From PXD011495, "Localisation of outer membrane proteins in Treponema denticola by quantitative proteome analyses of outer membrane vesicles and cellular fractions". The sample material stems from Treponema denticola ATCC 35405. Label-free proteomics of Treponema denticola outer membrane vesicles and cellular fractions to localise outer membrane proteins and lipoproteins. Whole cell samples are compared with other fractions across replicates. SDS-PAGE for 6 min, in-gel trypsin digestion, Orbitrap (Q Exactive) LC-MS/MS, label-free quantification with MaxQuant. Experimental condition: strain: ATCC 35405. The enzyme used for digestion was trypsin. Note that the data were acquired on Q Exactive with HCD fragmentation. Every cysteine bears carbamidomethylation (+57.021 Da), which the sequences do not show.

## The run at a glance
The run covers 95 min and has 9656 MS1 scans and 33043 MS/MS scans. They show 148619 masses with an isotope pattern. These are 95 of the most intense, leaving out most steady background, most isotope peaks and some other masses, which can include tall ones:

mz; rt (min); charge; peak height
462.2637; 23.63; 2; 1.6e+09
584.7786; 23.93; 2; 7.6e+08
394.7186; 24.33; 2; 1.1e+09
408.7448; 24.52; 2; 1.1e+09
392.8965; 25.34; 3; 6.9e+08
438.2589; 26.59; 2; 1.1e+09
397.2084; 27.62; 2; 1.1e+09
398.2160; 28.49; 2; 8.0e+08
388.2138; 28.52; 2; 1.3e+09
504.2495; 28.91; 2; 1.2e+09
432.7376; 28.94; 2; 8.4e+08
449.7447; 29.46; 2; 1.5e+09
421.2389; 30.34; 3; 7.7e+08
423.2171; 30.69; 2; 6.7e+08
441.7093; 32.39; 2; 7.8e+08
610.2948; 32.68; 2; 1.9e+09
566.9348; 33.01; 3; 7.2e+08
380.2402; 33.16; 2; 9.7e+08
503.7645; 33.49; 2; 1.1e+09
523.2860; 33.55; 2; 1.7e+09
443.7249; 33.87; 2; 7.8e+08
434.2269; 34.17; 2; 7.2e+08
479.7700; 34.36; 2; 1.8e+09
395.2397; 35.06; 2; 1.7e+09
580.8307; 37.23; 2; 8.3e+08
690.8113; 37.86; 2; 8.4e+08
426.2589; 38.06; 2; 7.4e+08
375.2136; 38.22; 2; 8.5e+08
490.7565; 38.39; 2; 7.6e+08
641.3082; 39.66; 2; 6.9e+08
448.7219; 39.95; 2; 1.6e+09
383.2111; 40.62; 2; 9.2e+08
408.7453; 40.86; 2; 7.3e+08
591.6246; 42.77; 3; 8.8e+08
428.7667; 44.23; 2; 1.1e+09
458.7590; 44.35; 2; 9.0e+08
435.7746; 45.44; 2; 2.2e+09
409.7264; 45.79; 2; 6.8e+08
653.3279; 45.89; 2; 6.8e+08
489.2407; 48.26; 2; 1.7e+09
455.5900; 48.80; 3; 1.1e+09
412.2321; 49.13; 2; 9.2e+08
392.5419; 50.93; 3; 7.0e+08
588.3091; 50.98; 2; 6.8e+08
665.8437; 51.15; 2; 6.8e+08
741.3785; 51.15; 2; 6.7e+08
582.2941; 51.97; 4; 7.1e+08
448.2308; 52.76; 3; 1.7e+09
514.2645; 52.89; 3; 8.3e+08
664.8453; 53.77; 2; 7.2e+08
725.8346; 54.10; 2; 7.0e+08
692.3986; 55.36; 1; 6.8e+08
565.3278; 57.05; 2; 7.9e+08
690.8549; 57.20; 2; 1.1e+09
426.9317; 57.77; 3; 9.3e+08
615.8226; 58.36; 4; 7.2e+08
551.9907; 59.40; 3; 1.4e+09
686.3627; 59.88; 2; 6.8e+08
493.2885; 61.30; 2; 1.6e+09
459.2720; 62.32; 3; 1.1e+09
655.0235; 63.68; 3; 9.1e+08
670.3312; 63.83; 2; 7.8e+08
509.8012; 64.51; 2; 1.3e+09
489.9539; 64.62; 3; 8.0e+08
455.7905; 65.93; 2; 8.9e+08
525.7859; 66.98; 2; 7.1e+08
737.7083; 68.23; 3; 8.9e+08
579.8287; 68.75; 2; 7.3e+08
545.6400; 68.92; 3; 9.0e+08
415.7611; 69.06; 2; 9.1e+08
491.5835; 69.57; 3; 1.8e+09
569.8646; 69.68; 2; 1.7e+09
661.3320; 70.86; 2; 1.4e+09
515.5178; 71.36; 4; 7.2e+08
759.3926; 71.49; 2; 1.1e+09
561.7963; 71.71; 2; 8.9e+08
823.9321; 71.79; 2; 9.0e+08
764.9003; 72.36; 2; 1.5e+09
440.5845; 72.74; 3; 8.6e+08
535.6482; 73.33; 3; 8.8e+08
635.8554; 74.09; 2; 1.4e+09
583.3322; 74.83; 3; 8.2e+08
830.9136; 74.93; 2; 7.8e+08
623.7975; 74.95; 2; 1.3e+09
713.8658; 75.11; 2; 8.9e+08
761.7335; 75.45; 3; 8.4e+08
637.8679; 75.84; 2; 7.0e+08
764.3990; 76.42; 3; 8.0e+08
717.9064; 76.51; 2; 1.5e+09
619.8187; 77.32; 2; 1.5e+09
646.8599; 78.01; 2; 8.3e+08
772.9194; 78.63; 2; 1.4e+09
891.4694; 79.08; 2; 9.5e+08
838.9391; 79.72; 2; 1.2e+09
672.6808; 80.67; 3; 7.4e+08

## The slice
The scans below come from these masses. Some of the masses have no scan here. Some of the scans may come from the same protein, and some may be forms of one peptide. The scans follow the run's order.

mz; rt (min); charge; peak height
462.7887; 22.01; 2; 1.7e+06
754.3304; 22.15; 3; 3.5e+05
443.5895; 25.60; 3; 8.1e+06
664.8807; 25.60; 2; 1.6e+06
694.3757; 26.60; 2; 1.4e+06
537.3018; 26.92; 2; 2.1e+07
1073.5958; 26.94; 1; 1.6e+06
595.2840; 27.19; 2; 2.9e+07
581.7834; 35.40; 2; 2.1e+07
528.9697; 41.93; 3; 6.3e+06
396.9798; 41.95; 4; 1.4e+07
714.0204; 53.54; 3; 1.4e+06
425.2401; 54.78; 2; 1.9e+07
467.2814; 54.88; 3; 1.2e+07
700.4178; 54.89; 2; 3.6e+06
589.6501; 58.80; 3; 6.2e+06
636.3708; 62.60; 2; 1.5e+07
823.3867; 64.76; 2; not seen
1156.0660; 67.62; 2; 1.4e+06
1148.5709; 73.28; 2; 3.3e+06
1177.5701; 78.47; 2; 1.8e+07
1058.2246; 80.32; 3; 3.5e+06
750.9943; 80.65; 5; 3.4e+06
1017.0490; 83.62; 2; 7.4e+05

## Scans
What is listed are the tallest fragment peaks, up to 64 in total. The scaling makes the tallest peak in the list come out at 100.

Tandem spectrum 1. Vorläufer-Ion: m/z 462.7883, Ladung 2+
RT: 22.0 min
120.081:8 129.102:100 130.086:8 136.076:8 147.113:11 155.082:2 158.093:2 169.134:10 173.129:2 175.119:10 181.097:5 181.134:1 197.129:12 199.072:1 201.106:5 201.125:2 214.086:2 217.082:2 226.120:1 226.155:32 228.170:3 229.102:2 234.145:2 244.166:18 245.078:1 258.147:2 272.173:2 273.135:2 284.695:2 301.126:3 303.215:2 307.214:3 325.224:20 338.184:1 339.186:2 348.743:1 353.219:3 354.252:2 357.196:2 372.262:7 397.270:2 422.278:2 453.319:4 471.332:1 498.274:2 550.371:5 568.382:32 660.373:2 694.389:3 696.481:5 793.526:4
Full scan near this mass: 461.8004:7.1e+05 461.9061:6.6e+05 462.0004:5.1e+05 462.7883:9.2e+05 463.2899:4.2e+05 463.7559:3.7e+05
Fragment ions: y1 147.113, y2 244.166, y3 372.262, y4 471.332, y5 568.382, y5²⁺ 284.695, y6 696.481, y6²⁺ 348.743, y7 793.526, y7²⁺ 397.270, b2 229.102, b3 357.196, y1-H2O 129.102, y1-NH3 130.086, y2-H2O 226.155, y3-H2O 354.252, y4-H2O 453.319, b3-H2O 339.186, a2 201.106, internal KPV 325.224, internal PKPV 422.278, internal PKPVK 550.371
Possible identities:
#1 MPKPVKPK 0.99
Source protein: Membrane protein, putative (TDE_0866, Q73PD3)

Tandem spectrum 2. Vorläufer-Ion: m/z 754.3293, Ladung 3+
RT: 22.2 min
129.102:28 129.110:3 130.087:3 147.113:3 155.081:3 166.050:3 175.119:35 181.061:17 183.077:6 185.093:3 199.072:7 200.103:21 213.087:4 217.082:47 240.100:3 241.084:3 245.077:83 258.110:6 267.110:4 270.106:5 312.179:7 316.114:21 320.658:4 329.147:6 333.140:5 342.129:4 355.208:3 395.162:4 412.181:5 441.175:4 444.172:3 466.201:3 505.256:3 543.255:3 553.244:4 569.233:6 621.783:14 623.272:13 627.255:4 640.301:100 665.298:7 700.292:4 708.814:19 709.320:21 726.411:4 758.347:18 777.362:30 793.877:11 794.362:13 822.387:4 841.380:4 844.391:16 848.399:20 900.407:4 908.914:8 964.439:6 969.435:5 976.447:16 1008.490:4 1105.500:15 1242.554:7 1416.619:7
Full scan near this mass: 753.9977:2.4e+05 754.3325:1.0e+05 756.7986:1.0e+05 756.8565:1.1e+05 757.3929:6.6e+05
Fragment ions: nothing assigned
Possible identities: unknown

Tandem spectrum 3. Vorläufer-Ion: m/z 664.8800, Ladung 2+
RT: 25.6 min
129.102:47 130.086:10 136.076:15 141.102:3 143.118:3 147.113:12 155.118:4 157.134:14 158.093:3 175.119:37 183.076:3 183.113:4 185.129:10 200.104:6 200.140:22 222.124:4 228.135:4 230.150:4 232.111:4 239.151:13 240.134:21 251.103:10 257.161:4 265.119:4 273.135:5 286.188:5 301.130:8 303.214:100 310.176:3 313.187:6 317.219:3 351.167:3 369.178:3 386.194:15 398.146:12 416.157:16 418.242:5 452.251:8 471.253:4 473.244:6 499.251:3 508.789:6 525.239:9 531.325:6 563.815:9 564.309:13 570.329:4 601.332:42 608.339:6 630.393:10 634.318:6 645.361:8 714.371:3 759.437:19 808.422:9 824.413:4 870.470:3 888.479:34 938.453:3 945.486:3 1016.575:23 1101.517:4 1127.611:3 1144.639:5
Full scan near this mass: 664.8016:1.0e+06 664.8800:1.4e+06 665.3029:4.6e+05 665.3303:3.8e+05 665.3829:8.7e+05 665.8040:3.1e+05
Fragment ions: y1 175.119, y2 303.214, y3 418.242, y4 531.325, y5 630.393, y6 759.437, y7 888.479, y8 1016.575, y8²⁺ 508.789, y9 1144.639, y10²⁺ 608.339, b2 185.129, b3 313.187, b5 570.329, y1-NH3 158.093, y2-NH3 286.188, y7-H2O 870.470, y9-NH3 1127.611, y9-H2O²⁺ 563.815, y9-NH3²⁺ 564.309, a2 157.134, internal AQ 200.104, internal QK 257.161
Possible identities:
#1 LAQKEEVLDKR 0.99
Source protein: Ribonuclease Y (rny, Q73R54)

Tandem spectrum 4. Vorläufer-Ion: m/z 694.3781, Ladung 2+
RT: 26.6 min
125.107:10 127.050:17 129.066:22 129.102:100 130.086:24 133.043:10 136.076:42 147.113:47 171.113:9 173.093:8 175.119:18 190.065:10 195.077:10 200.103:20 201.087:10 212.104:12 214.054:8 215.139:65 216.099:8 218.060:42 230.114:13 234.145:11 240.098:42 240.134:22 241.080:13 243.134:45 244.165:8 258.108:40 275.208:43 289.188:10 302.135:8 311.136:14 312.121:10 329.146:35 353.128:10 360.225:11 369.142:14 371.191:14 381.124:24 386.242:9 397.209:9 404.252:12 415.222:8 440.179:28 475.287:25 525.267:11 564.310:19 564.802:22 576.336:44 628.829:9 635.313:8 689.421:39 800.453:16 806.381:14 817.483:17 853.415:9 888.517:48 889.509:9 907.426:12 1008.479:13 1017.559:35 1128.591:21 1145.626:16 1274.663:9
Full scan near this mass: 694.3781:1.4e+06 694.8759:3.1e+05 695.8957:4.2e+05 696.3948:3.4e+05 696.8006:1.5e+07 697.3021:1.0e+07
Fragment ions: y1 147.113, y2 275.208, y3 404.252, y4 475.287, y5 576.336, y6 689.421, y7 817.483, y8 888.517, y9 1017.559, y10 1145.626, y11 1274.663, b2 243.134, b3 371.191, y1-H2O 129.102, y1-NH3 130.086, y3-H2O 386.242, y7-NH3 800.453, y10-NH3 1128.591, y10-H2O²⁺ 564.310, y10-NH3²⁺ 564.802, y11-H2O²⁺ 628.829, a2 215.139, internal TA 173.093, internal AQ 200.103, internal EA 201.087, internal EQ-CO 230.114, internal EQ-H2O 240.098, internal EQ 258.108, internal TAE 302.135, internal QEA-H2O 311.136, internal QEA 329.146, internal LTAE 415.222
Possible identities:
#1 IEQEAQLTAEKK 0.99
Source protein: Ribonuclease Y (rny, Q73R54)

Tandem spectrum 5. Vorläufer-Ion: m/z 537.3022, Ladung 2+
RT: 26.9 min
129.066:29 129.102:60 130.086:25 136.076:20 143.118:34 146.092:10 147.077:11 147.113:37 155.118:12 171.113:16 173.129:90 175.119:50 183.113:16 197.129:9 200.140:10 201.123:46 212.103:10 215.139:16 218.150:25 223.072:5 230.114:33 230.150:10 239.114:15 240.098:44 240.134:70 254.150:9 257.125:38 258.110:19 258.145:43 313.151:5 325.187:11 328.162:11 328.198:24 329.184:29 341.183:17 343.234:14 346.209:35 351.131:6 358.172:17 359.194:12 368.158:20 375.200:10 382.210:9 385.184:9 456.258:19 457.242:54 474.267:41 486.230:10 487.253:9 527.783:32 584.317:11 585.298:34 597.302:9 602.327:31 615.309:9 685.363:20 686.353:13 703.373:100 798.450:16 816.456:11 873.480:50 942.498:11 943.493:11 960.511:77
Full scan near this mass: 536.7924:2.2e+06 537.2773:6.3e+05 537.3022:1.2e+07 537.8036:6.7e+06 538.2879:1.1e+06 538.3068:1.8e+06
Fragment ions: y1 147.113, y2 218.150, y3 346.209, y4 474.267, y5 602.327, y6 703.373, y7 816.456, y8 873.480, y9 960.511, b2 201.123, b3 258.145, y1-H2O 129.102, y1-NH3 130.086, y2-H2O 200.140, y3-H2O 328.198, y3-NH3 329.184, y4-H2O 456.258, y4-NH3 457.242, y5-NH3 585.298, y6-H2O 685.363, y6-NH3 686.353, y7-H2O 798.450, y9-H2O 942.498, y9-NH3 943.493, b2-H2O 183.113, b3-H2O 240.134, a2 173.129, a3 230.150, internal GL-CO 143.118, internal GL 171.113, internal LT-H2O 197.129, internal TQ-H2O 212.103, internal LT 215.139, internal TQ 230.114, internal QQ 257.125, internal QQA 328.162, internal TQQ 358.172, internal SGLT 359.194, internal QQQ 385.184, internal TQQQ 486.230
Possible identities:
#1 ISGLTQQQAK 0.99
Source protein: Ribonuclease Y (rny, Q73R54)

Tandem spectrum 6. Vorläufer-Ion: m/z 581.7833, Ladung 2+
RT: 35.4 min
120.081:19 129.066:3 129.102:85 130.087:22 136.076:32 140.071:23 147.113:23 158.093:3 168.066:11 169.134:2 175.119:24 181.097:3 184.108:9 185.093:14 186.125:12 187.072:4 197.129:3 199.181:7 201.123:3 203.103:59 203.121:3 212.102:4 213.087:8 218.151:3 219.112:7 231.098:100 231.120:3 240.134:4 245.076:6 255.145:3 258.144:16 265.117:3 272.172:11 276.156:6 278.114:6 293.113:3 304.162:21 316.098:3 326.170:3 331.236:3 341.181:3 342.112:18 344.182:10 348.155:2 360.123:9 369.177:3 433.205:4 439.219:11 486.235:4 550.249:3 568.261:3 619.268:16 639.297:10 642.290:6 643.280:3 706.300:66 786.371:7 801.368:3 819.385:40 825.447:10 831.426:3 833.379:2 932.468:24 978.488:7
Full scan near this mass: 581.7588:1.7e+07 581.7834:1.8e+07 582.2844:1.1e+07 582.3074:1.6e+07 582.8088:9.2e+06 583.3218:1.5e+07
Fragment ions: y1 175.119, y2 304.162, y3 433.205, y5 619.268, y6 706.300, y7 819.385, y8 932.468, b2 231.098, b3 344.182, y1-NH3 158.093, y7-H2O 801.368, b2-H2O 213.087, b3-H2O 326.170, a2 203.103, internal GE 187.072, internal LS 201.123, internal LSG-H2O 240.134, internal LSG 258.144
Possible identities:
#1 TEILSGEEER 0.99
Source protein: Ribonuclease Y (rny, Q73R54)

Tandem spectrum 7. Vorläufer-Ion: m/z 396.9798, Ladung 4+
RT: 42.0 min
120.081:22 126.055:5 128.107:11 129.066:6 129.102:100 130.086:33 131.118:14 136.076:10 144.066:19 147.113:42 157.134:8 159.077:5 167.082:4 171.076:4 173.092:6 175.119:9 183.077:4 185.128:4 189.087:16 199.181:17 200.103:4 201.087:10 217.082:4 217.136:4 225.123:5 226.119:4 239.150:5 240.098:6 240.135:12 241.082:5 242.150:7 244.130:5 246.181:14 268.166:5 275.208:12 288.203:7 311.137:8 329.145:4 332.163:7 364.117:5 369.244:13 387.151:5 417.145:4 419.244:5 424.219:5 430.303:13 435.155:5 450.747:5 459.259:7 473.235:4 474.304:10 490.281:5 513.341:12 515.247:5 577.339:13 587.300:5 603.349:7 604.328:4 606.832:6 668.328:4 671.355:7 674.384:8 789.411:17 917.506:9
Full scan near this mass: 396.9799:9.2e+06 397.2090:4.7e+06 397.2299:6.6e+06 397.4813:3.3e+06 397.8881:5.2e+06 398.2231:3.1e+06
Fragment ions: y1 147.113, y2 275.208, y4 474.304, y5 603.349, y6 674.384, y7 789.411, y8 917.506, y8²⁺ 459.259, y1-H2O 129.102, y1-NH3 130.086, y8-NH3²⁺ 450.747, y11-H2O²⁺ 606.832, y12-NH3²⁺ 671.355, a2 199.181, internal QEA-H2O 311.137, internal QEA 329.145, internal DAEA 387.151
Possible identities:
#1 ILQEAIKDAEAQKK 0.98
Source protein: Ribonuclease Y (rny, Q73R54)

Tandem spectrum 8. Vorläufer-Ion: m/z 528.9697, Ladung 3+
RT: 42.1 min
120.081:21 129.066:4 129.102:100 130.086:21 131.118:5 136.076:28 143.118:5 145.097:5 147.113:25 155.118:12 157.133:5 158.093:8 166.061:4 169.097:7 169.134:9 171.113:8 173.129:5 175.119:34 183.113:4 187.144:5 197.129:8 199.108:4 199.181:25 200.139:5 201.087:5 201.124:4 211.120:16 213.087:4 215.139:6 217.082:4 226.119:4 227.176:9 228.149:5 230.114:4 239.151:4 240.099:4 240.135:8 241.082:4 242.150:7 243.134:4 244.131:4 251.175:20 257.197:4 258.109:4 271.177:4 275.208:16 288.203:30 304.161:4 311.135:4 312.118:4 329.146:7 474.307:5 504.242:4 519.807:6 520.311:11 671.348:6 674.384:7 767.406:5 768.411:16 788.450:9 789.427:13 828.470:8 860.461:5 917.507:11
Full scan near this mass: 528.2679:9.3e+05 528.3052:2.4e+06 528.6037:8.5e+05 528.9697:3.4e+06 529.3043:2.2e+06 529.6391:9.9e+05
Same neutral mass as scan 7, in a different charge state and at about the same time. Recurring here: that scan's y1, y2, y4, y6 and y8.
Fragment ions: y1 147.113, y2 275.208, y4 474.307, y6 674.384, y8 917.507, b2 227.176, y1-H2O 129.102, y1-NH3 130.086, y2-H2O 257.197, a2 199.181
Possible identities:
#1 ILQEAIKDAEAQKK 0.90
Source protein: Ribonuclease Y (rny, Q73R54)

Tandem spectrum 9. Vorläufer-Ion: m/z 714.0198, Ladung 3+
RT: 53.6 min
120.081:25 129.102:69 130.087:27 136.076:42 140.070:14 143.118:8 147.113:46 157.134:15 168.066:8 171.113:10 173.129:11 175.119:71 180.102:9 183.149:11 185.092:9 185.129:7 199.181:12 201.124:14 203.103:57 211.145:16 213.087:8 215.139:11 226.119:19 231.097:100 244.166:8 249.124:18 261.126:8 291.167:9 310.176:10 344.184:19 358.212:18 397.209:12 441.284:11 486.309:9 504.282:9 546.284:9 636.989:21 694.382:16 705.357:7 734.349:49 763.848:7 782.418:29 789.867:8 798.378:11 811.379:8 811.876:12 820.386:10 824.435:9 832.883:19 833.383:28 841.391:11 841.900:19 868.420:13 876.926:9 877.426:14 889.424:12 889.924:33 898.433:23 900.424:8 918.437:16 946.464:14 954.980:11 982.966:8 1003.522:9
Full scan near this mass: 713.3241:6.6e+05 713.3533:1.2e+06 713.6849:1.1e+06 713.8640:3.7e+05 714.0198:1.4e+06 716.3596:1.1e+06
Fragment ions: y1 175.119, y4 546.284, y13²⁺ 841.391, b2 231.097, b3 344.184, y13-NH3²⁺ 832.883, y14-NH3²⁺ 889.424, b2-H2O 213.087, a2 203.103, imm. Y 136.076, y13-NH3²⁺ isotope 833.383, y13²⁺ isotope 841.900, y14-NH3²⁺ isotope 889.924
Possible identities:
#1 TEILSGEEERYREELER via the M+2 peak 0.70
Source protein: Ribonuclease Y (rny, Q73R54), if the peptide is right

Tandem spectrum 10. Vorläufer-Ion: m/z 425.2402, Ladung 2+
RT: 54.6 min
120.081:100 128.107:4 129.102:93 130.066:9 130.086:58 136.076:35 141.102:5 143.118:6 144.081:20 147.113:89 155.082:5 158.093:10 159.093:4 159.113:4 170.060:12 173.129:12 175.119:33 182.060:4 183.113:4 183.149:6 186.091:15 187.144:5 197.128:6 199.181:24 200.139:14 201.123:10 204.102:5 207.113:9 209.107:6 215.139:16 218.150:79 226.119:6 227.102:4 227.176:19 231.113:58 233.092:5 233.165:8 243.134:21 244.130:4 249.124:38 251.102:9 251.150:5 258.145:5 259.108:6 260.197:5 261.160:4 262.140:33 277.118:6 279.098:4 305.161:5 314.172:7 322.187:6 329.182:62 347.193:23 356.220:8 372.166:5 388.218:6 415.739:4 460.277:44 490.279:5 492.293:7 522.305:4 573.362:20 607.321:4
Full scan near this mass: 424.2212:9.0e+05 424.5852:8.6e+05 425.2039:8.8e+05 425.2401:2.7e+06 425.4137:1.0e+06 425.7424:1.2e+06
Fragment ions: y1 147.113, y2 218.150, y3 347.193, y4 460.277, y5 573.362, b2 277.118, y1-H2O 129.102, y1-NH3 130.086, y2-H2O 200.139, y2-NH3 201.123, y3-H2O 329.182, b2-H2O 259.108, a2 249.124, internal LL-CO 199.181, internal LE-CO 215.139, internal LL 227.176, internal FL-CO 233.165, internal LE 243.134, internal FL 261.160, internal LEA 314.172, internal LLE 356.220, imm. F 120.081
Possible identities:
#1 EFLLEAK 0.85
Source protein: Ribonuclease Y (rny, Q73R54)

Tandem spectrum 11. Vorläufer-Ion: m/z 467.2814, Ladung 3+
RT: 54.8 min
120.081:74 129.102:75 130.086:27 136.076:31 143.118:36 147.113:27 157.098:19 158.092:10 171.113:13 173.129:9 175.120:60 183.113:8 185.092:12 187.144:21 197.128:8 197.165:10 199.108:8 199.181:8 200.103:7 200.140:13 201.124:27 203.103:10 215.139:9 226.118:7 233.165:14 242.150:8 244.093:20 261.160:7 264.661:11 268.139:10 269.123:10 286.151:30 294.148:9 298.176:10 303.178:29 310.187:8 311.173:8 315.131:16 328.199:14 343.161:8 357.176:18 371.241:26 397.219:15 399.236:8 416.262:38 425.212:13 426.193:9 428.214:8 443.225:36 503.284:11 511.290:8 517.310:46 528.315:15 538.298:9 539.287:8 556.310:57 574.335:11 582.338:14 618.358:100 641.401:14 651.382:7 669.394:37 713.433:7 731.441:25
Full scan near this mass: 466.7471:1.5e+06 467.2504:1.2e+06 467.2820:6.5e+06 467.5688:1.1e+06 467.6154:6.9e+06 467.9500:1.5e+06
Fragment ions: y1 175.120, y2 303.178, y3 416.262, y4 517.310, y5 618.358, y6 731.441, b2 200.140, b3 328.199, b4 443.225, b5 556.310, b6 669.394, y1-NH3 158.092, y2-NH3 286.151, y3-NH3 399.236, y6-H2O 713.433, b2-NH3 183.113, b3-H2O 310.187, b3-NH3 311.173, b4-H2O 425.212, b5-H2O 538.298, b5-NH3 539.287, b6-H2O 651.382, a5 528.315, a6 641.401, internal TT-H2O 185.092, internal IT-CO 187.144, internal IT-H2O 197.128, internal AQ 200.103, internal TT 203.103, internal IT 215.139, internal IQ 242.150, internal QD 244.093, internal AQD 315.131, internal QDI 357.176, internal AQDI 428.214
Possible identities:
#1 KAQDILITTIQR 0.99
Source protein: Ribonuclease Y (rny, Q73R54)

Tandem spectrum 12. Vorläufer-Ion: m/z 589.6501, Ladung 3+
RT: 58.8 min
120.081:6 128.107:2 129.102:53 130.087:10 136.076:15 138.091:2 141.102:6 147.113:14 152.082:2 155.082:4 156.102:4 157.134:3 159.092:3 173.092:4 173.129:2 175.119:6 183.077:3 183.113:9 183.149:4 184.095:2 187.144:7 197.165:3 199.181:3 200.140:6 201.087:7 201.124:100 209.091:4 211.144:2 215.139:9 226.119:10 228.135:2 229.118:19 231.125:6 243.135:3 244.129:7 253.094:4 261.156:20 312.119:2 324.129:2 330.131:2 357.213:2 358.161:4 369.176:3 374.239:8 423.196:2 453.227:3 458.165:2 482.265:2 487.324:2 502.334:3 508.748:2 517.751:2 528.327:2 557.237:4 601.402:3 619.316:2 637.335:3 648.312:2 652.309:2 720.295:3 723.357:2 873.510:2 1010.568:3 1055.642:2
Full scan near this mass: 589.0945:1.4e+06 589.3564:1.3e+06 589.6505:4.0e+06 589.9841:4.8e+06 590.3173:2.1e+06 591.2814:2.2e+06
Fragment ions: y1 147.113, y2 261.156, y3 374.239, y4 487.324, y8 873.510, y9 1010.568, b2 229.118, b3 358.161, y1-H2O 129.102, y1-NH3 130.087, y2-NH3 244.129, y3-NH3 357.213, a2 201.124, internal EA-CO 173.092, internal EA-H2O 183.077, internal TI-CO 187.144, internal AK 200.140, internal EA 201.087, internal TI 215.139, internal IN 228.135, internal LE 243.135, internal HD 253.094, internal EAE-H2O 312.119, internal HDA 324.129, internal EAE 330.131, internal HDAV 423.196
Possible identities:
#1 DLEAEAKHDAVTIINK 0.98
Source protein: Ribonuclease Y (rny, Q73R54)

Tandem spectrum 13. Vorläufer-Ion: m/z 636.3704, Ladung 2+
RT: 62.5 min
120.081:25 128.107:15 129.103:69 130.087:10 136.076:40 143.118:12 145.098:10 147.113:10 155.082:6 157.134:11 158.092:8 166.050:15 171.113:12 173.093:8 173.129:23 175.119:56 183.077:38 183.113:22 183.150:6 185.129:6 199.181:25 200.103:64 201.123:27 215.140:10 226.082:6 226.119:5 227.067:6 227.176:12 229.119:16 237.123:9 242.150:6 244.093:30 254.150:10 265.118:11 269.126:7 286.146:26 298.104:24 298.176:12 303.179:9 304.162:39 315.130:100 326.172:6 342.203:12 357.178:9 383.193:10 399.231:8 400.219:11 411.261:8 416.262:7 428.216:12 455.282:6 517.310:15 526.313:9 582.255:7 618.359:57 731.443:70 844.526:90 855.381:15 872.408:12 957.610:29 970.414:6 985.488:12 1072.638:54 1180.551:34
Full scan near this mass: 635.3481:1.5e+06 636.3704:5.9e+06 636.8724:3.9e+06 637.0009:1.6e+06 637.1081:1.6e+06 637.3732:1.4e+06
Relative to scan 11, this peptide measures about 128.10 Da lighter. Shared peaks include that scan's y1, y2, y3, y4, y5 and y6. Shifted by that mass: that scan's b3 to 200.103 (b2 here), b4 to 315.130 (b3 here), b5 to 428.216 (b4 here).
Fragment ions: y1 175.119, y2 303.179, y3 416.262, y4 517.310, y5 618.359, y6 731.443, y7 844.526, y8 957.610, y9 1072.638, b2 200.103, b3 315.130, b4 428.216, y1-NH3 158.092, y3-NH3 399.231, b2-NH3 183.077, b3-NH3 298.104, a4 400.219, internal IL-CO 199.181, internal DI-CO 201.123, internal IT 215.140, internal IL 227.176, internal DI 229.119, internal IQ 242.150, internal QD 244.093, internal DIL 342.203, internal QDI 357.178
Possible identities:
#1 AQDILITTIQR 0.99
Source protein: Ribonuclease Y (rny, Q73R54)

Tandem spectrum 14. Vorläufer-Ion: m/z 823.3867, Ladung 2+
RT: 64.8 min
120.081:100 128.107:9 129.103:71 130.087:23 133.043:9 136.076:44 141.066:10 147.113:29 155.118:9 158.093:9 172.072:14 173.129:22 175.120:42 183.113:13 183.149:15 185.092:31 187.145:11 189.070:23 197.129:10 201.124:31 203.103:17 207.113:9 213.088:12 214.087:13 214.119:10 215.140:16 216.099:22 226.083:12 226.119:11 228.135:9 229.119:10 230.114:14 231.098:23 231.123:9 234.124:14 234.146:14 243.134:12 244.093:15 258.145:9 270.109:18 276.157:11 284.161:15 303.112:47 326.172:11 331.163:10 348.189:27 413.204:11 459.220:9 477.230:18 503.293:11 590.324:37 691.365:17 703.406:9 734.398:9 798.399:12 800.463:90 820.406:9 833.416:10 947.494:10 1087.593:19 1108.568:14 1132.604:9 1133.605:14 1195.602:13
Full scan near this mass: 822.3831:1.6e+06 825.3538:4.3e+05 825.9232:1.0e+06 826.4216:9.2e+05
Fragment ions: nothing assigned
Possible identities: no confident match
Several fragments fit a peptide of similar m/z: MGNFSSSIETLENSK (2+, m/z 822.39): y1 147.113, b2 189.070, y2 234.146, b3 303.112, y3 348.189, y4 477.230, y6 691.365, y7 820.406

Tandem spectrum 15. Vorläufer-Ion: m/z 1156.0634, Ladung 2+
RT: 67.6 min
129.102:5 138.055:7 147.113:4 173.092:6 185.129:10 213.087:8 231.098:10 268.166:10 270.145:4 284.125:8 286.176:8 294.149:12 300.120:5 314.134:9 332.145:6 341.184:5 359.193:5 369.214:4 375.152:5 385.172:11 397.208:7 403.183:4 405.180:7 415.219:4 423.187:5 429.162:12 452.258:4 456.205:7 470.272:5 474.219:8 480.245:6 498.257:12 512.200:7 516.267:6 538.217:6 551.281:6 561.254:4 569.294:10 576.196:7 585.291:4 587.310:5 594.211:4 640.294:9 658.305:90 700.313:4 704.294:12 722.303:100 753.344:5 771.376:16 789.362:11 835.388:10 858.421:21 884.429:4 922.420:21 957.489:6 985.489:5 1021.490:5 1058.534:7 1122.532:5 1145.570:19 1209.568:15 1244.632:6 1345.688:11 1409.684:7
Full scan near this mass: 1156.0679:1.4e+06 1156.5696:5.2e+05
Fragment ions: y1 147.113, y2 294.149, y3 423.187, y4 538.217, y6 722.303, y7 835.388, y8 922.420, y9 1021.490, y10 1122.532, y11 1209.568, y13 1409.684, b2 185.129, b3 286.176, b4 415.219, b5 516.267, b8 789.362, y1-H2O 129.102, y3-CH4SO 359.193, y3-H2O 405.180, y4-CH4SO 474.219, y5-CH4SO 561.254, y6-CH4SO 658.305, y6-H2O 704.294, y8-CH4SO 858.421, y9-CH4SO 957.489, y10-CH4SO 1058.534, y11-CH4SO 1145.570, y12-CH4SO 1244.632, y13-CH4SO 1345.688, b3-H2O 268.166, b4-H2O 397.208, b5-H2O 498.257, b6-H2O 569.294, b9-H2O 884.429, b10-H2O 985.489, internal AT 173.092, internal TE-H2O 213.087, internal TE 231.098, internal PSD 300.120, internal TET-H2O 314.134, internal TET 332.145, internal TASD 375.152, internal ATET 403.183, internal PSDE 429.162, internal PSDEM[Oxidation] 576.196
Possible identities:
#1 LATETASDITVSTVSLPSDEM[Oxidation]K 0.99
Source protein: Ribonuclease Y (rny, Q73R54)

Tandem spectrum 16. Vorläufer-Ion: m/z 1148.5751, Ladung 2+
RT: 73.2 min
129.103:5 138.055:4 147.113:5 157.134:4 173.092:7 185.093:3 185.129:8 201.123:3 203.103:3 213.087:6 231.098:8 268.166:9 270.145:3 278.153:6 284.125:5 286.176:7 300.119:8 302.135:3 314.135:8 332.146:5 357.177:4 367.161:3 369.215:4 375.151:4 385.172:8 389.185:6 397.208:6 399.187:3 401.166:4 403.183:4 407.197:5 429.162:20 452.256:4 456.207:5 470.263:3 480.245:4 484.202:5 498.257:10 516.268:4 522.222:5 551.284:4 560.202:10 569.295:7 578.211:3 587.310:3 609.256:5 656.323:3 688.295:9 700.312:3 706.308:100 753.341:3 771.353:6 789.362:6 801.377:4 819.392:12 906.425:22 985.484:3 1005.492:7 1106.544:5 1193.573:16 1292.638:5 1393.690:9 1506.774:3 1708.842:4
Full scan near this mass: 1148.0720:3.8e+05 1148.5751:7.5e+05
Fragment ions: y1 147.113, y2 278.153, y3 407.197, y4 522.222, y5 609.256, y6 706.308, y7 819.392, y8 906.425, y9 1005.492, y10 1106.544, y11 1193.573, y12 1292.638, y13 1393.690, y14 1506.774, y16 1708.842, b2 185.129, b3 286.176, b5 516.268, b6 587.310, b8 789.362, y1-H2O 129.103, y3-H2O 389.185, y6-H2O 688.295, y7-H2O 801.377, b3-H2O 268.166, b4-H2O 397.208, b5-H2O 498.257, b6-H2O 569.295, b7-H2O 656.323, b8-H2O 771.353, b10-H2O 985.484, a2 157.134, internal AT 173.092, internal PS 185.093, internal TV 201.123, internal TE-CO 203.103, internal TE-H2O 213.087, internal TE 231.098, internal ATE-H2O 284.125, internal PSD 300.119, internal ATE 302.135, internal TET-H2O 314.135, internal TET 332.146, internal TASD 375.151, internal ATET 403.183, internal PSDE 429.162, internal PSDEM 560.202
Possible identities:
#1 LATETASDITVSTVSLPSDEMK via the M+1 peak 0.99
Source protein: Ribonuclease Y (rny, Q73R54)

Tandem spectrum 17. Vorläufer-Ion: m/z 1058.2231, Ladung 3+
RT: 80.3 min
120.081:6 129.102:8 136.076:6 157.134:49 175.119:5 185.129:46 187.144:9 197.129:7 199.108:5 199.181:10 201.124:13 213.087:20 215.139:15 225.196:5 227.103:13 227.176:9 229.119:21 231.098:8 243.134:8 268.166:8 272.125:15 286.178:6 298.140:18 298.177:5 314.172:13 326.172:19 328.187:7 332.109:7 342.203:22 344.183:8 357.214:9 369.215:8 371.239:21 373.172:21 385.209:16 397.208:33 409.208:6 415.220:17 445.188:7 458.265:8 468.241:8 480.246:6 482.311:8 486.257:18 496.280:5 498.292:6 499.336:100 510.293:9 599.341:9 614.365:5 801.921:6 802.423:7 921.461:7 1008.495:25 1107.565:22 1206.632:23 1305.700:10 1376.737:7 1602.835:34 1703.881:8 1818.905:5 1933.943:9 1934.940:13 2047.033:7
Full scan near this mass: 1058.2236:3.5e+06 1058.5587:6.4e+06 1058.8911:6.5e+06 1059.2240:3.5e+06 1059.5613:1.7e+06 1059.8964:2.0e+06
Fragment ions: y4 499.336, y5 614.365, y7 921.461, y8 1008.495, y9 1107.565, y10 1206.632, y11 1305.700, y12 1376.737, y14 1602.835, y14²⁺ 801.921, y15 1703.881, y16 1818.905, y17 1933.943, y18 2047.033, b2 185.129, b3 314.172, b4 415.220, y1-H2O 129.102, y4-NH3 482.311, b4-H2O 397.208, b5-H2O 510.293, a2 157.134, a3 286.178, internal TL-CO 187.144, internal PV 197.129, internal TP 199.108, internal II-CO 199.181, internal DI-CO 201.124, internal DP 213.087, internal TL 215.139, internal PE 227.103, internal II 227.176, internal DI 229.119, internal ET 231.098, internal LE 243.134, internal GVD 272.125, internal PEA 298.140, internal LET-H2O 326.172, internal VDI 328.187, internal DDT 332.109, internal DII 342.203, internal LET 344.183, internal TGVD 373.172, internal GVDI 385.209, internal PEAVV 496.280, imm. F 120.081, y14²⁺ isotope 802.423, y17 isotope 1934.940
Possible identities:
#1 ALETLTGVDIIIDDTPEAVVVSCFDPVRK 0.99
Source protein: Ribonuclease Y (rny, Q73R54)

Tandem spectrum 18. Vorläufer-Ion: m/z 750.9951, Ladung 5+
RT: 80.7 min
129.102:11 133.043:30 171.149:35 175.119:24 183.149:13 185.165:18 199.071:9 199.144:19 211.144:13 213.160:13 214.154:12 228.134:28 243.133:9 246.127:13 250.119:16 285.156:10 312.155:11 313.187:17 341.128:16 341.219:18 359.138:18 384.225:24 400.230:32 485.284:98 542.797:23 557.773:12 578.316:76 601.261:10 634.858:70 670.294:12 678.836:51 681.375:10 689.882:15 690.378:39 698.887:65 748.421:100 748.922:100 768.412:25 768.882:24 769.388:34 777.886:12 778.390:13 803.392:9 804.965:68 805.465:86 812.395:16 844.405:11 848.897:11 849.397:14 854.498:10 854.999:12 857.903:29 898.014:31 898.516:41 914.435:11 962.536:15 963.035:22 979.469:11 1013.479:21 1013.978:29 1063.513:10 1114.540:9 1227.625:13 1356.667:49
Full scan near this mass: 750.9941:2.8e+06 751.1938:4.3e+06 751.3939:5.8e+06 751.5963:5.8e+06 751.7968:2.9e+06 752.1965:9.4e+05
Fragment ions: y1 175.119, y4 400.230, y9 898.516, y10²⁺ 485.284, y11²⁺ 542.797, y12²⁺ 578.316, y13²⁺ 634.858, y14²⁺ 698.887, y16²⁺ 804.965, y17²⁺ 854.498, y18²⁺ 898.014, y19²⁺ 962.536, b2 199.144, b3 313.187, b4 384.225, b11 1114.540, b11²⁺ 557.773, b12 1227.625, b13 1356.667, b13²⁺ 678.836, b15²⁺ 777.886, b16²⁺ 857.903, y7-NH3 681.375, y8-NH3 768.412, y14-H2O²⁺ 689.882, y14-NH3²⁺ 690.378, b15-H2O²⁺ 768.882, b16-H2O²⁺ 848.897, b16-NH3²⁺ 849.397, b19-H2O²⁺ 1013.479, b19-NH3²⁺ 1013.978, b20-NH3²⁺ 1063.513, a2 171.149, internal VI-CO 185.165, internal VI 213.160, internal VQ 228.134, internal IE 243.133, internal VNA 285.156, internal PTC-H2O 341.128, internal IVQ 341.219, internal PTC 359.138, internal PTCIE 601.261, imm. C(cam) 133.043, b15-H2O²⁺ isotope 769.388, b15²⁺ isotope 778.390, y16²⁺ isotope 805.465, y17²⁺ isotope 854.999, y19²⁺ isotope 963.035
Possible identities:
#1 VVNAVGAHHNDIEPTCIESVIVQIADAISAARPGAR 0.99
Source protein: Ribonuclease Y (rny, Q73R54)

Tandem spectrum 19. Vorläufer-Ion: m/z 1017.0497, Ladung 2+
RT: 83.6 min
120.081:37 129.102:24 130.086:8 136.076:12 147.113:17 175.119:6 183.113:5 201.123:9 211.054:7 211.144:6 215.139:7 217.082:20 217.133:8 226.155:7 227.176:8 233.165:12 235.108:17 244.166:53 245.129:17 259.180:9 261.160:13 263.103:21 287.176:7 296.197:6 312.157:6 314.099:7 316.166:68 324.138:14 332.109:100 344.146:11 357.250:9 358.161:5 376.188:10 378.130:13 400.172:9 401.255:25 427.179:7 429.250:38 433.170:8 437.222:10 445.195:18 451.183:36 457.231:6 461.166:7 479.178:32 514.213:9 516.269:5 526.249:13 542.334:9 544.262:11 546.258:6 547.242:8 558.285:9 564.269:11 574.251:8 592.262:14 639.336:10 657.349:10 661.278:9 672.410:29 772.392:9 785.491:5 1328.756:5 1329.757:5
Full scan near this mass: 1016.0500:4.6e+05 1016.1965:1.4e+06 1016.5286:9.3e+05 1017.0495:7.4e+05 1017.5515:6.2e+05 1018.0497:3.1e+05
Fragment ions: y1 147.113, y2 244.166, y3 357.250, y6 672.410, y7 785.491, y12 1328.756, b2 217.082, b3 332.109, b4 479.178, b5 592.262, y1-H2O 129.102, y1-NH3 130.086, y2-H2O 226.155, b3-H2O 314.099, b4-H2O 461.166, b5-H2O 574.251, a4 451.183, a5 564.269, internal PFA 316.166, internal EDV 344.146, internal IED 358.161, internal DFI 376.188, internal DDF 378.130, internal LPFA 429.250, internal SIED 445.195, internal IEDV 457.231, imm. F 120.081, y12 isotope 1329.757
Possible identities:
#1 TDDFILSIEDVLPFAIPK 0.99
Source protein: Membrane protein, putative (TDE_0866, Q73PD3)

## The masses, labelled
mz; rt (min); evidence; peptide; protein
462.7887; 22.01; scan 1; MPKPVKPK; Membrane protein, putative (Q73PD3)
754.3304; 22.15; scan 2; no label; -
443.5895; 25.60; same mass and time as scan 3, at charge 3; LAQKEEVLDKR; rny
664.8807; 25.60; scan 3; LAQKEEVLDKR; rny
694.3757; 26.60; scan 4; IEQEAQLTAEKK; rny
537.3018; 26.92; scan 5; ISGLTQQQAK; rny
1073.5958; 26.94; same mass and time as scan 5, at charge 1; ISGLTQQQAK; rny
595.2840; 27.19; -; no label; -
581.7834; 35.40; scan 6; TEILSGEEER; rny
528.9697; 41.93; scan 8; ILQEAIKDAEAQKK; rny
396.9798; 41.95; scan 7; ILQEAIKDAEAQKK; rny
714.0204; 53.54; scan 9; TEILSGEEERYREELER via the M+2 peak (uncertain); rny, if the peptide is right
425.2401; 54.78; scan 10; EFLLEAK; rny
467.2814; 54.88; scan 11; KAQDILITTIQR; rny
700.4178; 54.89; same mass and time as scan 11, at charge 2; KAQDILITTIQR; rny
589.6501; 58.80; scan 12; DLEAEAKHDAVTIINK; rny
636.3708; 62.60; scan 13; AQDILITTIQR; rny
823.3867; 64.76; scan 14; no label; -
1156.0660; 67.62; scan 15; LATETASDITVSTVSLPSDEM[Oxidation]K; rny
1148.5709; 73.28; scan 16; LATETASDITVSTVSLPSDEMK via the M+1 peak; rny
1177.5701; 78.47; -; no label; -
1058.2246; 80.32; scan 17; ALETLTGVDIIIDDTPEAVVVSCFDPVRK; rny
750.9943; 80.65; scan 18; VVNAVGAHHNDIEPTCIESVIVQIADAISAARPGAR; rny
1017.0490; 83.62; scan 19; TDDFILSIEDVLPFAIPK; Membrane protein, putative (Q73PD3)

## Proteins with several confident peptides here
- Scans 1 and 19: 2 peptides of Membrane protein, putative (TDE_0866, Q73PD3). These scans cover residues 203-220 and 277-284 of its 311 residues.
- Scans 3, 4, 5, 6, 7, 8, 10, 11, 12, 13, 15, 16, 17 and 18: 12 peptides of Ribonuclease Y (rny, Q73R54). These scans cover residues 39-59, 87-97, 119-128, 136-145, 151-211, 224-252 and 388-423 of its 509 residues. Scan 9 may belong here too.